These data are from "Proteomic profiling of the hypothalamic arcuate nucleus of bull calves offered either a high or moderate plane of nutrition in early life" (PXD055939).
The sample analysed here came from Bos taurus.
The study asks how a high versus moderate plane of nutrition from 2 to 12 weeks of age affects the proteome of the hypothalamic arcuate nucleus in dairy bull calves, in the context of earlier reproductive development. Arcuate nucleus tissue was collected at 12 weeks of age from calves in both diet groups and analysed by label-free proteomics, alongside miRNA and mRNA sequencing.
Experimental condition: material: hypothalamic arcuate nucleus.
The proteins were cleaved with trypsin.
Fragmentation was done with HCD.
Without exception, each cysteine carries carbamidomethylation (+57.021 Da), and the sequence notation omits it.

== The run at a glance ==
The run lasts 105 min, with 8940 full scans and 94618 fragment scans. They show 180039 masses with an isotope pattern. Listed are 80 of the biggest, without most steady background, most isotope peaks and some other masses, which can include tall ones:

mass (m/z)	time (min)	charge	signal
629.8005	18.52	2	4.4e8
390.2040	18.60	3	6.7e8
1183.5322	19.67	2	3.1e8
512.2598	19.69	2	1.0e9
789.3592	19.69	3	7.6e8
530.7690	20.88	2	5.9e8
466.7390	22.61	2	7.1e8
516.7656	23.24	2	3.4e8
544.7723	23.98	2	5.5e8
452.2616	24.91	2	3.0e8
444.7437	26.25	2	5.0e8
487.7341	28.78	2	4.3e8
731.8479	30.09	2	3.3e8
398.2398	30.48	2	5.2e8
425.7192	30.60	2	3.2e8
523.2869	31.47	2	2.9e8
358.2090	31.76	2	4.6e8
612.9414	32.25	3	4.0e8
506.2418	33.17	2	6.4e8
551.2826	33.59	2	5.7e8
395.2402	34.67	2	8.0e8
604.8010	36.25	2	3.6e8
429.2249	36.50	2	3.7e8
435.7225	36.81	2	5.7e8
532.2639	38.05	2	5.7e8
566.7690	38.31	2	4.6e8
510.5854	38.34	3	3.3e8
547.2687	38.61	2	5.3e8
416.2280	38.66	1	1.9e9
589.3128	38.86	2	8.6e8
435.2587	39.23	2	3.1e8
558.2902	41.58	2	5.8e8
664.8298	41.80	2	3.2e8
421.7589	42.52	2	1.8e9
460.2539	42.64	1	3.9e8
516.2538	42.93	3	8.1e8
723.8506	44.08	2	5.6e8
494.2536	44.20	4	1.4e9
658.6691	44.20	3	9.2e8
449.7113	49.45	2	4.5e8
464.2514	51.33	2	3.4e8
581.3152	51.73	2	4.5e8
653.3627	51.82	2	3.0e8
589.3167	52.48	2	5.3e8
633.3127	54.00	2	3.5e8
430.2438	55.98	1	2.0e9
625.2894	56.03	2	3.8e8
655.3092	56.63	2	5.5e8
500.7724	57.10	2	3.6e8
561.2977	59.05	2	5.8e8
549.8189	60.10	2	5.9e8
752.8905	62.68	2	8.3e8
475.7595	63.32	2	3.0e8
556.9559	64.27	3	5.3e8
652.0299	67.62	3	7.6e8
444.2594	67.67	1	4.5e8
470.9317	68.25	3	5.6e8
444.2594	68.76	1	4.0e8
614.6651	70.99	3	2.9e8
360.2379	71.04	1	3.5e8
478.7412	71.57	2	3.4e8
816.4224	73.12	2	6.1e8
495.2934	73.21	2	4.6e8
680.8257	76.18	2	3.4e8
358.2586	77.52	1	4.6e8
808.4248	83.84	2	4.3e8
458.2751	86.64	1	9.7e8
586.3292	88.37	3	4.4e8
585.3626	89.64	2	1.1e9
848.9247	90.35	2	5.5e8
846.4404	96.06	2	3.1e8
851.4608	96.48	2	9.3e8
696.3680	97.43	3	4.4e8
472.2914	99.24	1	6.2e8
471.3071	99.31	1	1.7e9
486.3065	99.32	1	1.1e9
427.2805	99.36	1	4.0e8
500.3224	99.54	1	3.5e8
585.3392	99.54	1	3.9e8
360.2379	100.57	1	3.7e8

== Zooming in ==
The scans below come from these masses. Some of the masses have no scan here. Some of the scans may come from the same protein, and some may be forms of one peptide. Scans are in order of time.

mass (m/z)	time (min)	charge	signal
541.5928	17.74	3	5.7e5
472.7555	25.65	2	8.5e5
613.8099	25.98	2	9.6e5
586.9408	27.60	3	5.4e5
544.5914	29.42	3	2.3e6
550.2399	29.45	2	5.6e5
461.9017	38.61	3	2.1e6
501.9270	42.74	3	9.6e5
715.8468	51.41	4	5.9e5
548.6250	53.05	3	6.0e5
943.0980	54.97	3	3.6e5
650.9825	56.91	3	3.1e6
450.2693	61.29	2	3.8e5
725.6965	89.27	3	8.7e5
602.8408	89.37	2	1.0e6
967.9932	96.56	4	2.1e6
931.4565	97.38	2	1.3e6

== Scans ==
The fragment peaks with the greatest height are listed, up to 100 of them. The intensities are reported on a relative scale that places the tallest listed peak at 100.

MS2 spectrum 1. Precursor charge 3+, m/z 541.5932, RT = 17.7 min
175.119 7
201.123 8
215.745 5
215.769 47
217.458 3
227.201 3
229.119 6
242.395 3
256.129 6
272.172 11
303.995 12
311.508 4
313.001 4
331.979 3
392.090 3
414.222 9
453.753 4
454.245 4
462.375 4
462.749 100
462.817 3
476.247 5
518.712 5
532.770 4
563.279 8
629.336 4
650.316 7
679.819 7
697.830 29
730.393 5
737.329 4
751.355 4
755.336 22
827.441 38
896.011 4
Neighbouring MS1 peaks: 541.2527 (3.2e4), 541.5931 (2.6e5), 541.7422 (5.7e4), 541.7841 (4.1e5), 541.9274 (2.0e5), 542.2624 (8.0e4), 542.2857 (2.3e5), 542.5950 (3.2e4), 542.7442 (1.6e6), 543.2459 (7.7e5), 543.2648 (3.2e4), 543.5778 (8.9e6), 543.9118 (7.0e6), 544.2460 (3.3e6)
Plausible peptides: {"LDSDRTPSTSSTAER": "very high, 99%"}
Annotation:
175.119: y1
476.247: y4
563.279: y5
650.316: y6
751.355: y7
697.830: y13^2
229.119: b2
201.123: a2

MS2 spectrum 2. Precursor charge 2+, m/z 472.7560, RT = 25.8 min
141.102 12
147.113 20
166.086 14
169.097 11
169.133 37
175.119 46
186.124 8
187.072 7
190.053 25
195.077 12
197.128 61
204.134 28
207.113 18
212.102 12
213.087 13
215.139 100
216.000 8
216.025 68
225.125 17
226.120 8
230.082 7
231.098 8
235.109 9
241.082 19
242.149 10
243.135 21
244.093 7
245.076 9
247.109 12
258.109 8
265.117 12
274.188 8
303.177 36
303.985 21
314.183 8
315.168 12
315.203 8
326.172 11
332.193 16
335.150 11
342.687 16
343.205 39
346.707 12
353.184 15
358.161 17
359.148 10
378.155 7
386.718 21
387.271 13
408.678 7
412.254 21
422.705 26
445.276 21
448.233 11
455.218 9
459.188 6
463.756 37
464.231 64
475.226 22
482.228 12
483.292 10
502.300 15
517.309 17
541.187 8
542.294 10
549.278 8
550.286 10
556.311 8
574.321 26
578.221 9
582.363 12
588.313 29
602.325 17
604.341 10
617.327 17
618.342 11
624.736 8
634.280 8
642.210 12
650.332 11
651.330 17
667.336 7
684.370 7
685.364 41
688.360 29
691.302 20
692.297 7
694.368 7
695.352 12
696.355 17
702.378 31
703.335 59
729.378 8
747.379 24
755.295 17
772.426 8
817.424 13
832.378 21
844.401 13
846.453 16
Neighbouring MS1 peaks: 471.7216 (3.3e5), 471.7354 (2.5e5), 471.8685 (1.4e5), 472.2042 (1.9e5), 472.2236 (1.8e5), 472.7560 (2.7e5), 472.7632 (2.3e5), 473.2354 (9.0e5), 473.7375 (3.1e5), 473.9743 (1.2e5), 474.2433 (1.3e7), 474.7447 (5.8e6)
Plausible peptides: {"EIQELQGK": "very high, 99%"}
Annotation:
147.113: y1
204.134: y2
332.193: y3
445.276: y4
574.321: y5
702.378: y6
243.135: b2
186.124: y2-18
314.183: y3-18
315.168: y3-17
556.311: y5-18
684.370: y6-18
342.687: y6-18^2
225.125: b2-18
353.184: b3-18
482.228: b4-18
215.139: a2
463.756: p-18^2
Probable second peptide in the scan: QEADDIVR/2 at m/z 473.24, with y1 175.119, b2 258.109, y2 274.188, y3 387.271, y4 502.300, y5 617.327, y6 688.360

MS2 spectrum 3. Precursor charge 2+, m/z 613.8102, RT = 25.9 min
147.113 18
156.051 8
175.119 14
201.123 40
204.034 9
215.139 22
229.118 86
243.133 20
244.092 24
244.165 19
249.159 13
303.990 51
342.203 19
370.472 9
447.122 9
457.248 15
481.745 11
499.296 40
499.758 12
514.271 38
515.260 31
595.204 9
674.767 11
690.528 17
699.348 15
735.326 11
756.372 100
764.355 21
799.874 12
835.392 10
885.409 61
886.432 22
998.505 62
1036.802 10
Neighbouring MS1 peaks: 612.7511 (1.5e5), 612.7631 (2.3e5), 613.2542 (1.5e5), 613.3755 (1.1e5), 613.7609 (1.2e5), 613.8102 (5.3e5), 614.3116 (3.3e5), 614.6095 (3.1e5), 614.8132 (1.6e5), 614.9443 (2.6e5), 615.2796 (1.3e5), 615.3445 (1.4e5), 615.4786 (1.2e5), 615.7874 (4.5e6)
Plausible peptides: {"VELEGGQGPGQR": "very high, 99%"}
Annotation:
175.119: y1
457.248: y4
514.271: y5
699.348: y7
756.372: y8
885.409: y9
998.505: y10
499.758: y10^2
229.118: b2
342.203: b3
201.123: a2
215.139: int. EL-28
243.133: int. EL
244.092: int. EGG

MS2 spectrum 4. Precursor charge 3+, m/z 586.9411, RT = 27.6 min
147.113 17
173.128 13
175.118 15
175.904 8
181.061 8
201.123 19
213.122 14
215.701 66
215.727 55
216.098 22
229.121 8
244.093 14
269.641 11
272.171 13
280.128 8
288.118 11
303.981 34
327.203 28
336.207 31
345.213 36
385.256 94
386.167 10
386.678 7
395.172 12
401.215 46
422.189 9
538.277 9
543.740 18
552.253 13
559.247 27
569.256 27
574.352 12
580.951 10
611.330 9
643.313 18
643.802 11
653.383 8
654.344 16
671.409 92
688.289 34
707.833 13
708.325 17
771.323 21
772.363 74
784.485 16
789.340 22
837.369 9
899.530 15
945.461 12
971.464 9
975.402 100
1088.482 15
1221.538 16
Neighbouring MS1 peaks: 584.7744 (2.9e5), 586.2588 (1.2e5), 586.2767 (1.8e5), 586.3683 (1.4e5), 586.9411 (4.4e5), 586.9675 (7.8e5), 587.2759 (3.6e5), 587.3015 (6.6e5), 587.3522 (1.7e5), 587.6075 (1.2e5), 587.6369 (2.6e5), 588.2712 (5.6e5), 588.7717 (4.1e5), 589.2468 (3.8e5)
Plausible peptides: {"SQEELREDAYHPER": "very high, 99%"}
Annotation:
175.118: y1
401.215: y3
538.277: y4
269.641: y4^2
772.363: y6
643.313: y10^2
707.833: y11^2
216.098: b2
1221.538: b10
569.256: b5-18
Probable second peptide in the scan: RSAEDETADLPTKPTK/3 at m/z 586.97, with y1 147.113, y3 345.213, b5 559.247, y5 574.352, y6 671.409, b6 688.289, b7 789.340, b9 975.402, b10 1088.482

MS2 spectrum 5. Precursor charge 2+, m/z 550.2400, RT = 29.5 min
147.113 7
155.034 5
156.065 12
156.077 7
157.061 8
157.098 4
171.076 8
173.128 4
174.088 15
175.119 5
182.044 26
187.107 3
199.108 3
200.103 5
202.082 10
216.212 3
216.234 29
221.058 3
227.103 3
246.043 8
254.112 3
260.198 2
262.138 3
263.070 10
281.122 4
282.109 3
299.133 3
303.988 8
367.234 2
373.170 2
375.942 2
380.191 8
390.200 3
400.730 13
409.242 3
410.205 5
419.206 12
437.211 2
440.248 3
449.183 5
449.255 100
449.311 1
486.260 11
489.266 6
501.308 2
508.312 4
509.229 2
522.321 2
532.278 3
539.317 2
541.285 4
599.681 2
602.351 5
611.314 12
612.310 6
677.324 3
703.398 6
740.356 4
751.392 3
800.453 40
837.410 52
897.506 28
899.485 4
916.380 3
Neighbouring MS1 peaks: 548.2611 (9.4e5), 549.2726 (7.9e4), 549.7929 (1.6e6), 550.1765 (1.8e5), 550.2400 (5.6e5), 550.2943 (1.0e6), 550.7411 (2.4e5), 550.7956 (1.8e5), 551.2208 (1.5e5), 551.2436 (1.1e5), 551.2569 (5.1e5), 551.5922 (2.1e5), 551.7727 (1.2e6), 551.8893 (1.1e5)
Plausible peptides: {"DM[Oxidation]PETSFTR": "very high, 98%"}
Annotation:
175.119: y1
611.314: y5
740.356: y6
837.410: y7
419.206: y7^2
263.070: b2
410.205: y7-18^2
Probable second peptide in the scan: NSPPTIVQDK/2 at m/z 549.79, with y1 147.113, b2 202.082, y2 262.138, b3 299.133, y3 390.200, y4 489.266, y5 602.351, y6 703.398, y7 800.453, y8 897.506

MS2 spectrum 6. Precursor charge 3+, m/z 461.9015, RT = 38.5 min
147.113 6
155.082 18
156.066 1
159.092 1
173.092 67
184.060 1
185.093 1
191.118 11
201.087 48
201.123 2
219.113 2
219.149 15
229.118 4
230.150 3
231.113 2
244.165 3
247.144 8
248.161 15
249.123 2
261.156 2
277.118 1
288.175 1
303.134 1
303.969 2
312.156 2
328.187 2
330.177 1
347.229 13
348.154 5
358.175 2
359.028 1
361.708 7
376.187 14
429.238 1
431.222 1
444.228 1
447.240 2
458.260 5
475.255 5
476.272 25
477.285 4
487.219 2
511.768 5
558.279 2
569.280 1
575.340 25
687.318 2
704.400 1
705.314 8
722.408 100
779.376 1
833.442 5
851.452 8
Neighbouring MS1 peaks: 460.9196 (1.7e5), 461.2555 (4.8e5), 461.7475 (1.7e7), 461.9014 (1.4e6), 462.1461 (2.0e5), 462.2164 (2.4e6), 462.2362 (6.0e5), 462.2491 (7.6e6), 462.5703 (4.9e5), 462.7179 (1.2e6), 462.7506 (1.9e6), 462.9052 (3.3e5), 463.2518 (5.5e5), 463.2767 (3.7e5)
Plausible peptides: {"FVDPSQDHTLPK": "low, 40%"}
Annotation:
147.113: y1
244.165: y2
511.768: y9^2
569.280: y10^2
247.144: b2
219.149: a2

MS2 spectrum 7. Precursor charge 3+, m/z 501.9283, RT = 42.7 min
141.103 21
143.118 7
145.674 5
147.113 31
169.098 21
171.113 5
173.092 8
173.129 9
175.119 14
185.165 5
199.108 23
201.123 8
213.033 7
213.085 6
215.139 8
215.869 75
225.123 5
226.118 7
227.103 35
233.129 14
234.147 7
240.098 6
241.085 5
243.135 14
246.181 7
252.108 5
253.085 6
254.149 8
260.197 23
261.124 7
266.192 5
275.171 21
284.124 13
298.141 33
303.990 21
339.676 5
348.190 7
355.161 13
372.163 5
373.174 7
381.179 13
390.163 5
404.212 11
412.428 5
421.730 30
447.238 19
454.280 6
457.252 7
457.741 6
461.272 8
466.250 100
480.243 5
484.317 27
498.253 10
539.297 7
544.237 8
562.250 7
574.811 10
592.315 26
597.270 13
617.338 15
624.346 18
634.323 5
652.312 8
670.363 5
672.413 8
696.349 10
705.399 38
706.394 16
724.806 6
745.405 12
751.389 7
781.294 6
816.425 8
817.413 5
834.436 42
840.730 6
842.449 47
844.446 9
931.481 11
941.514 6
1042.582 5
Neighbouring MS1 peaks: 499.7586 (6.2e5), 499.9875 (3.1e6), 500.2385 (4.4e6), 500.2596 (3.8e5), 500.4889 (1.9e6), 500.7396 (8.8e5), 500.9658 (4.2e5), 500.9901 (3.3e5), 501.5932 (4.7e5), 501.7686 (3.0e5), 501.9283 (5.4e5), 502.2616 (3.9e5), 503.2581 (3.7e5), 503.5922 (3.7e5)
Plausible peptides: {"YPEATVPQYHAVK isolated at M+1": "very high, 99%"}
Annotation:
147.113: y1
246.181: y2
454.280: y4
617.338: y5
745.405: y6
842.449: y7
421.730: y7^2
941.514: y8
1042.582: y9
670.363: y12^2
447.238: y12^3
261.124: b2
390.163: b3
562.250: b5
544.237: b5-18
233.129: a2

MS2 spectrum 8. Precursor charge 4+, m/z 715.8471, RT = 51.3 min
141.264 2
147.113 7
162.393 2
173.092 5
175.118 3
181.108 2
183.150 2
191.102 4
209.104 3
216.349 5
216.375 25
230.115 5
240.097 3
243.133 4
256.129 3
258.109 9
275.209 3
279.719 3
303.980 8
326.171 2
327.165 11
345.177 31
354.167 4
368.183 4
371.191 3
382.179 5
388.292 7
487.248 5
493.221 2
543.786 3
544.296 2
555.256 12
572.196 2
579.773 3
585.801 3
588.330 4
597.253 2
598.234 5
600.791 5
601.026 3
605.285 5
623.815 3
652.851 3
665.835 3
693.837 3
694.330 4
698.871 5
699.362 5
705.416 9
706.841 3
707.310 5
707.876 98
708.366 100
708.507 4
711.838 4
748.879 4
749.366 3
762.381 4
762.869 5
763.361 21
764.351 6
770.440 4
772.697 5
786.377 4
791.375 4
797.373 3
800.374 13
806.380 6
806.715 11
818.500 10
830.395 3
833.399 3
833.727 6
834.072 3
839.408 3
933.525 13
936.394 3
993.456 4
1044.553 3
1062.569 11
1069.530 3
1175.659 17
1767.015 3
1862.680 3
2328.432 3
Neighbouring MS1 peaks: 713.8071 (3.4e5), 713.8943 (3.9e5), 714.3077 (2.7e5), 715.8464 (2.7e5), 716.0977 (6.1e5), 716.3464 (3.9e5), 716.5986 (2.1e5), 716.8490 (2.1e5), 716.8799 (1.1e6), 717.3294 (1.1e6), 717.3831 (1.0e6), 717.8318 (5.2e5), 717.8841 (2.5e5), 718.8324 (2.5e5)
Plausible peptides: {"REGPDAHPILAGDGHPELGSDGHTVPGTA": "high, 90%"}
Annotation:
191.102: y2
345.177: y4
555.256: b5
763.361: b7
382.179: b7^2
487.248: b9^2
543.786: b10^2
693.837: b14^2
762.381: b15^2
772.697: b23^3
806.380: b24^3
839.408: b25^3
173.092: y2-18
230.115: y3-18
327.165: y4-18
1069.530: b10-17
806.715: b24^3 13C

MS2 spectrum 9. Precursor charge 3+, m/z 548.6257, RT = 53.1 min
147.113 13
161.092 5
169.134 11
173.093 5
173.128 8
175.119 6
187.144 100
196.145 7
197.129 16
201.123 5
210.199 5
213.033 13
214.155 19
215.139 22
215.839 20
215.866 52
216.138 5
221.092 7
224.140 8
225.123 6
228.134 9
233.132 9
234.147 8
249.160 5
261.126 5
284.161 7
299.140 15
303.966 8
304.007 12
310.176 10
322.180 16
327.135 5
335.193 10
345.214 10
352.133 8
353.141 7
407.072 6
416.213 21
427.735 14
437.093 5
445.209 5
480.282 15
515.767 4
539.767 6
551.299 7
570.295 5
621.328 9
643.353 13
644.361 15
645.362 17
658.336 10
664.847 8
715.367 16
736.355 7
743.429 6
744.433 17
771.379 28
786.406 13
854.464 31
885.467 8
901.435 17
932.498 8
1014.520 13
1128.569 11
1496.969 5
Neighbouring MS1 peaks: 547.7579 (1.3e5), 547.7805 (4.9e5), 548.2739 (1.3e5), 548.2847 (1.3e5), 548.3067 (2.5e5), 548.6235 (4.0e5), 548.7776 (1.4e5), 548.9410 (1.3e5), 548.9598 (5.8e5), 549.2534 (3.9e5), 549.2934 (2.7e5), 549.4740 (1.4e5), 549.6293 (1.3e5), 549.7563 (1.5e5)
Plausible peptides: {"TITSLNLDSNHITSK": "very high, 99%"}
Annotation:
147.113: y1
234.147: y2
335.193: y3
786.406: y7
901.435: y8
1014.520: y9
1128.569: y10
621.328: y11^2
664.847: y12^2
715.367: y13^2
215.139: b2
743.429: b7
216.138: y2-18
197.129: b2-18
187.144: a2
416.213: int. TSLN

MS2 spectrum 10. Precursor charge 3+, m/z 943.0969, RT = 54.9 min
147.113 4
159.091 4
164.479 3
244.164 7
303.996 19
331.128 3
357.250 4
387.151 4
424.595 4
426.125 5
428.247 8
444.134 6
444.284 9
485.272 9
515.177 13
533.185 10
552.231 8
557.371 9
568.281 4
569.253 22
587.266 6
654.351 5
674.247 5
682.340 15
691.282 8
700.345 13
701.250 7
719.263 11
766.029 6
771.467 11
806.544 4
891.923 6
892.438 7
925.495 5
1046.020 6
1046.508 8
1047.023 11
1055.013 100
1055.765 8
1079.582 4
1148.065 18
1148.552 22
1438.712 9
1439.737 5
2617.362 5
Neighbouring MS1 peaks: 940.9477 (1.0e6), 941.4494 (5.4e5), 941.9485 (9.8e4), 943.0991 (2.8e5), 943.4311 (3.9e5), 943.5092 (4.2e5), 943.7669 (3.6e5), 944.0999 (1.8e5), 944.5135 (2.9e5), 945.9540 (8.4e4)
Plausible peptides: {"SDGSDAWPTQGSSLGSGASSQEHLGPPSK": "high, 90%"}
Annotation:
147.113: y1
428.247: y4
485.272: y5
1438.712: y15
891.923: y19^2
1055.013: y22^2
1148.065: y23^2
533.185: b6
719.263: b7
1148.552: y11-18
682.340: y14-18^2
1046.020: y22-18^2
1046.508: y22-17^2
444.134: b5-18
515.177: b6-18
701.250: b7-18
159.091: imm. W

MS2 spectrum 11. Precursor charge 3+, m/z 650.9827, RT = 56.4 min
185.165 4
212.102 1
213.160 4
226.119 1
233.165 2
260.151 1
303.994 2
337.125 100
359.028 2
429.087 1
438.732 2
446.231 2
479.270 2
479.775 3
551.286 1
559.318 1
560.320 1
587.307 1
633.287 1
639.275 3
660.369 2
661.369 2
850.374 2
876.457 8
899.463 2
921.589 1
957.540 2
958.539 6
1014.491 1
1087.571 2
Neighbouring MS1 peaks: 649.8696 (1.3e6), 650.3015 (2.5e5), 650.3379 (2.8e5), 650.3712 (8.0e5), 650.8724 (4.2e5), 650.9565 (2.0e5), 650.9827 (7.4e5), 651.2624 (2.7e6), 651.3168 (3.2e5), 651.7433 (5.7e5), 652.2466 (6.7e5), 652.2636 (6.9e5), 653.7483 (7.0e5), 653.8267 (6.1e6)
Plausible peptides: {"SHEADVPGGPGAPENLTFR": "low, 60%"}
Annotation:
876.457: y7
438.732: y7^2
551.286: y10^2
639.275: b6
850.374: b9
260.151: y4-17^2

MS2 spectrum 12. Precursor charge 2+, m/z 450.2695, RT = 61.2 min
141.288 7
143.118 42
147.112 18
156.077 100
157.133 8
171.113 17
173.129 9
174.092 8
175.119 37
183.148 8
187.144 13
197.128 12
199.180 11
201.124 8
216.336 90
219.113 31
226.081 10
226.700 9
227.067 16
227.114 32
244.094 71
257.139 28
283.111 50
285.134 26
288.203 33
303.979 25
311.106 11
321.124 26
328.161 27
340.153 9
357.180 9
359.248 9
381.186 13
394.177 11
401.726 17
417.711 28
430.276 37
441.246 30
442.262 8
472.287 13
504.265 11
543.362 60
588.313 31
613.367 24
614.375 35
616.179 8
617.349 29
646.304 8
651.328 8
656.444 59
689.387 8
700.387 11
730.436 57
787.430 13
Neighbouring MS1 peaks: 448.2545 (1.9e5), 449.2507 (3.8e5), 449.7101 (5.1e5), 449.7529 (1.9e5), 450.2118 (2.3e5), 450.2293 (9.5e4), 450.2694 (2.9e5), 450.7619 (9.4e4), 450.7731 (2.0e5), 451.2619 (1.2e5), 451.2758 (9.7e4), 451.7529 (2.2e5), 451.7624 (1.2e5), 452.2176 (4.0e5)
Plausible peptides: {"DQLLAAIR": "very high, 99%"}
Annotation:
175.119: y1
288.203: y2
430.276: y4
543.362: y5
656.444: y6
244.094: b2
357.180: b3
226.081: b2-18
227.067: b2-17
340.153: b3-17

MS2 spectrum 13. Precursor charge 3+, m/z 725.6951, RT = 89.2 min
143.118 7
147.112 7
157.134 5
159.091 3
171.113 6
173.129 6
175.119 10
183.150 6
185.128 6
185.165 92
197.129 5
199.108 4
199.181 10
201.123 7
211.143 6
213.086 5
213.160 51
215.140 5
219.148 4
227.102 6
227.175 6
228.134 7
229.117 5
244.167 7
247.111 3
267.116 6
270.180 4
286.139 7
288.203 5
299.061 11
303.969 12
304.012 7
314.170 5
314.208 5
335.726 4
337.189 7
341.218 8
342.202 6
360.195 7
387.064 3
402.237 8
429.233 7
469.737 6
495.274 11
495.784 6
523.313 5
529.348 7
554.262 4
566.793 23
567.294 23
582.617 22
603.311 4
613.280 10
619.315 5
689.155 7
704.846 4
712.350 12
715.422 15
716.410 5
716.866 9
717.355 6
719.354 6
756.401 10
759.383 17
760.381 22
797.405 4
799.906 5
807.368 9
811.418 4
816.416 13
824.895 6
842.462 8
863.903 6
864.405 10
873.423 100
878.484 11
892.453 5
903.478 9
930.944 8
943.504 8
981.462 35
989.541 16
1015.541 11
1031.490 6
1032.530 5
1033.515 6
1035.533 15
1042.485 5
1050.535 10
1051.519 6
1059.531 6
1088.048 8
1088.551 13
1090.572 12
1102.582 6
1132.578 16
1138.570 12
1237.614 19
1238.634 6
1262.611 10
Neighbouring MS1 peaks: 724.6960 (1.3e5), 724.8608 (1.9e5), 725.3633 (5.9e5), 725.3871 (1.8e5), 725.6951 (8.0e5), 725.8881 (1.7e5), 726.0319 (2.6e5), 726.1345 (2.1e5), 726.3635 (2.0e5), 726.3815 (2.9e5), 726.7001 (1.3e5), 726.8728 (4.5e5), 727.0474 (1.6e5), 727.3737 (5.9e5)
Plausible peptides: {"LVTDPESGLCSHYWGAILR isolated at M+1": "very high, 99%"}
Annotation:
175.119: y1
288.203: y2
529.348: y5
715.422: y6
878.484: y7
1015.541: y8
1102.582: y9
1262.611: y10
716.866: y12^2
760.381: y13^2
824.895: y14^2
873.423: y15^2
930.944: y16^2
981.462: y17^2
213.160: b2
314.208: b3
429.233: b4
864.405: y15-18^2
185.165: a2
719.354: p-18^3
143.118: int. GL-28
157.134: int. AI-28
171.113: int. GL
173.129: int. VT-28
185.128: int. AI
199.108: int. PE-28
199.181: int. IL-28
201.123: int. VT
213.086: int. DP
227.102: int. PE
227.175: int. IL
159.091: imm. W

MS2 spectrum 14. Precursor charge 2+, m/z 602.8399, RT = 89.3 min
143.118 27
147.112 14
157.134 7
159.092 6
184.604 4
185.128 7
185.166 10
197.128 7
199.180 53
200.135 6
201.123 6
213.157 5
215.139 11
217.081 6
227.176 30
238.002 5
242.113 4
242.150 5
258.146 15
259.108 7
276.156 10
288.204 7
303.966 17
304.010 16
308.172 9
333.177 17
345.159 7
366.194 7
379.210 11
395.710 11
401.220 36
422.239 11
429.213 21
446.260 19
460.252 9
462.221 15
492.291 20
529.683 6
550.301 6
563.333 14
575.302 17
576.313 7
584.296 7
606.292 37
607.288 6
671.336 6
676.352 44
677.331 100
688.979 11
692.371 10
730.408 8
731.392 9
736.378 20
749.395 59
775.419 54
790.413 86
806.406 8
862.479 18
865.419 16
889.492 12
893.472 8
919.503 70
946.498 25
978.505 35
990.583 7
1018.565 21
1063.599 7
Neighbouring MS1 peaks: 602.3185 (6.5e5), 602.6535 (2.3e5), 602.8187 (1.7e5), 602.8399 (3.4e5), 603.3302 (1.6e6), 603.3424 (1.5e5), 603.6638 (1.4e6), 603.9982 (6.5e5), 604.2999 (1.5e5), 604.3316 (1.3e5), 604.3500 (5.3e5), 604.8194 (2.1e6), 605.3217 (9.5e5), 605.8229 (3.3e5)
Plausible peptides: {"LLLEWQFQK": "very high, 99%"}
Annotation:
147.112: y1
422.239: y3
550.301: y4
736.378: y5
865.419: y6
978.505: y7
227.176: b2
258.146: y2-17
199.180: a2
159.092: imm. W
Probable second peptide in the scan: VAHALAEGLGVIACIGEK/3 at m/z 603.33, with y2 276.156, b3 308.172, y3 333.177, b4 379.210, y4 446.260, b5 492.291, b6 563.333, y5 606.292, y6 677.331, b7 692.371, b8 749.395, y7 790.413, b9 862.479, b10 919.503, y9 946.498, b11 1018.565

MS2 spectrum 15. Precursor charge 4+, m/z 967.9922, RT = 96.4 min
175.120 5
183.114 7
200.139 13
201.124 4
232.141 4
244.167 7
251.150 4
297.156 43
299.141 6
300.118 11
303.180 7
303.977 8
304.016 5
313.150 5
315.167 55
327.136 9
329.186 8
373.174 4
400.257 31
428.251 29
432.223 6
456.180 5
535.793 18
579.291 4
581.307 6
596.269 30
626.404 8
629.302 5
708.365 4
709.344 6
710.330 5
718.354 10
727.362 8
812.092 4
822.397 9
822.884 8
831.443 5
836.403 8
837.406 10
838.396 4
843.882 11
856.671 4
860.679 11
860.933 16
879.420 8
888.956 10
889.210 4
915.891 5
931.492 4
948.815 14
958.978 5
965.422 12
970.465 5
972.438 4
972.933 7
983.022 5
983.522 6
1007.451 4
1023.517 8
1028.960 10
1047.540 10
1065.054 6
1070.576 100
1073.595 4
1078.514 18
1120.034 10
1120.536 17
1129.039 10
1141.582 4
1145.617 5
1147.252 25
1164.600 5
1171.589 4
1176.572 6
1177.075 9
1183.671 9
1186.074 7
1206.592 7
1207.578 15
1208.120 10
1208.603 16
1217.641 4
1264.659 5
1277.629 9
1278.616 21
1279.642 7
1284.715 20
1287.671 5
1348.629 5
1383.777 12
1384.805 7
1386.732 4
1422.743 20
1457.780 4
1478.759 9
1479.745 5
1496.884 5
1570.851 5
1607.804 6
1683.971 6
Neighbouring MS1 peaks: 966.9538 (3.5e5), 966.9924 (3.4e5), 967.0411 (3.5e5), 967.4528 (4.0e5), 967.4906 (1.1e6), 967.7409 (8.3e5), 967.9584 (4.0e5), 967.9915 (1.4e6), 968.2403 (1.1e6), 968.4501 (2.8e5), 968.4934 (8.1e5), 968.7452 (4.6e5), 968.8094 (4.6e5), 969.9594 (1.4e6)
Plausible peptides: {"VTNLPSDPAQPQADGDDAHEAQLLVTLPAALHYSGVR isolated at M+2": "high, 90%"}
Annotation:
175.120: y1
581.307: y5
718.354: y6
831.443: y7
1070.576: y10
535.793: y10^2
1183.671: y11
1284.715: y12
1383.777: y13
1496.884: y14
1073.595: y20^2
1422.743: y27^2
948.815: y27^3
1047.540: y30^3
1147.252: y33^3
888.956: y34^4
201.124: b2
315.167: b3
428.251: b4
727.362: b7
1023.517: b10
965.422: b19^2
1208.120: y23-18^2
1208.603: y23-17^2
183.114: b2-18
297.156: b3-18
709.344: b7-18
710.330: b7-17
400.257: a4
251.150: int. LH
300.118: int. PSD
329.186: int. TNL
596.269: int. PSDPAQ
889.210: y34^4 13C

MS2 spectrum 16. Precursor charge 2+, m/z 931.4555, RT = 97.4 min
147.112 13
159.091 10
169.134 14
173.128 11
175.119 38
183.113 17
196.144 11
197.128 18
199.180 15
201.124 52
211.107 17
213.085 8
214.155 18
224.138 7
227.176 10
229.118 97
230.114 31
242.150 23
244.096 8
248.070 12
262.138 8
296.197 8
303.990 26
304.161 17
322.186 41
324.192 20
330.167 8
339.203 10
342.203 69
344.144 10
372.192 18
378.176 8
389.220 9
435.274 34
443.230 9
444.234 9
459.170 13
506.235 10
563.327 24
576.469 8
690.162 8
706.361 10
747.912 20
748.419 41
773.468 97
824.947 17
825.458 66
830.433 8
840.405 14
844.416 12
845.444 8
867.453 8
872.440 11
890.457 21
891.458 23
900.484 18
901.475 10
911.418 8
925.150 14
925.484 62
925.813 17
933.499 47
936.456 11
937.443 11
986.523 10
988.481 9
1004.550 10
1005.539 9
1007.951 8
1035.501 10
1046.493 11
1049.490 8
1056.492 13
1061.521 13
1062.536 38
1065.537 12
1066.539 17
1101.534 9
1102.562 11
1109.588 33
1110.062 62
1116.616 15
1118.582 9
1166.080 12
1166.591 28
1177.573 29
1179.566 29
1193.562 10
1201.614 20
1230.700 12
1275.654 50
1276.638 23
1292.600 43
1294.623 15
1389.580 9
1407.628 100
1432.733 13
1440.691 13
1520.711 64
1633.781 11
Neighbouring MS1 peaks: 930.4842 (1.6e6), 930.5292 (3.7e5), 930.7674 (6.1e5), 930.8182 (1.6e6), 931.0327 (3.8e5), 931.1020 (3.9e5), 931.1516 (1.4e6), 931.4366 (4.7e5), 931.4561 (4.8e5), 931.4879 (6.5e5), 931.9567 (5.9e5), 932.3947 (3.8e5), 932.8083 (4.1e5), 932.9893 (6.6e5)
Plausible peptides: {"EVILDDDECPLQIFR": "very high, 99%"}
Annotation:
175.119: y1
322.186: y2
435.274: y3
563.327: y4
773.468: y6
933.499: y7
1062.536: y8
1177.573: y9
1292.600: y10
1407.628: y11
1520.711: y12
1633.781: y13
229.118: b2
342.203: b3
211.107: b2-18
324.192: b3-18
201.124: a2
339.203: int. PLQ
344.144: int. LDD
389.220: int. QIF
459.170: int. LDDD

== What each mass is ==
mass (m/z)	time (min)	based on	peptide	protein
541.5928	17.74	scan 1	LDSDRTPSTSSTAER	AFDN
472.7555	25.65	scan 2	EIQELQGK	AFDN
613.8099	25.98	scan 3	VELEGGQGPGQR	ITGA7
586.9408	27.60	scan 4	SQEELREDAYHPER	AFDN
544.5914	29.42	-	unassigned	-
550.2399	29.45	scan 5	DM[Oxidation]PETSFTR	AFDN
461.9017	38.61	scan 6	FVDPSQDHTLPK (only a guess)	AFDN, if the peptide is right
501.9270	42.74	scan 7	YPEATVPQYHAVK isolated at M+1	ITGA7
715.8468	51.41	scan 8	REGPDAHPILAGDGHPELGSDGHTVPGTA	ITGA7
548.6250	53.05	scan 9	TITSLNLDSNHITSK	LMOD1
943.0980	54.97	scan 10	SDGSDAWPTQGSSLGSGASSQEHLGPPSK	AFDN
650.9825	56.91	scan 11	SHEADVPGGPGAPENLTFR (uncertain)	AFDN, if the peptide is right
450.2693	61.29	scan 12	DQLLAAIR	LMOD1
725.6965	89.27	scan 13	LVTDPESGLCSHYWGAILR isolated at M+1	AFDN
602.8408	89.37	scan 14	LLLEWQFQK	AFDN
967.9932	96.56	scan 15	VTNLPSDPAQPQADGDDAHEAQLLVTLPAALHYSGVR isolated at M+2	ITGA7
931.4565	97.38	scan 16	EVILDDDECPLQIFR	AFDN

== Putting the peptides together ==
- Scans 1, 2, 4, 5, 10, 13, 14 and 16: 8 peptides of Afadin (AFDN, A0A3Q1M9W3). These scans cover residues 206-214, 317-331, 541-555, 795-813, 1268-1281, 1292-1320, 1501-1508 and 1522-1530 of its 1836 residues. Scans 6 and 11 may belong here too.
- Scans 3, 7, 8 and 15: 4 peptides of Integrin alpha-7 (ITGA7, E1BGA0). These scans cover residues 698-734, 888-899, 1077-1089 and 1116-1144 of its 1144 residues.
- Scans 9 and 12: 2 peptides of Leiomodin-1 (LMOD1, A4IFK3). These scans cover residues 362-376 and 554-561 of its 578 residues.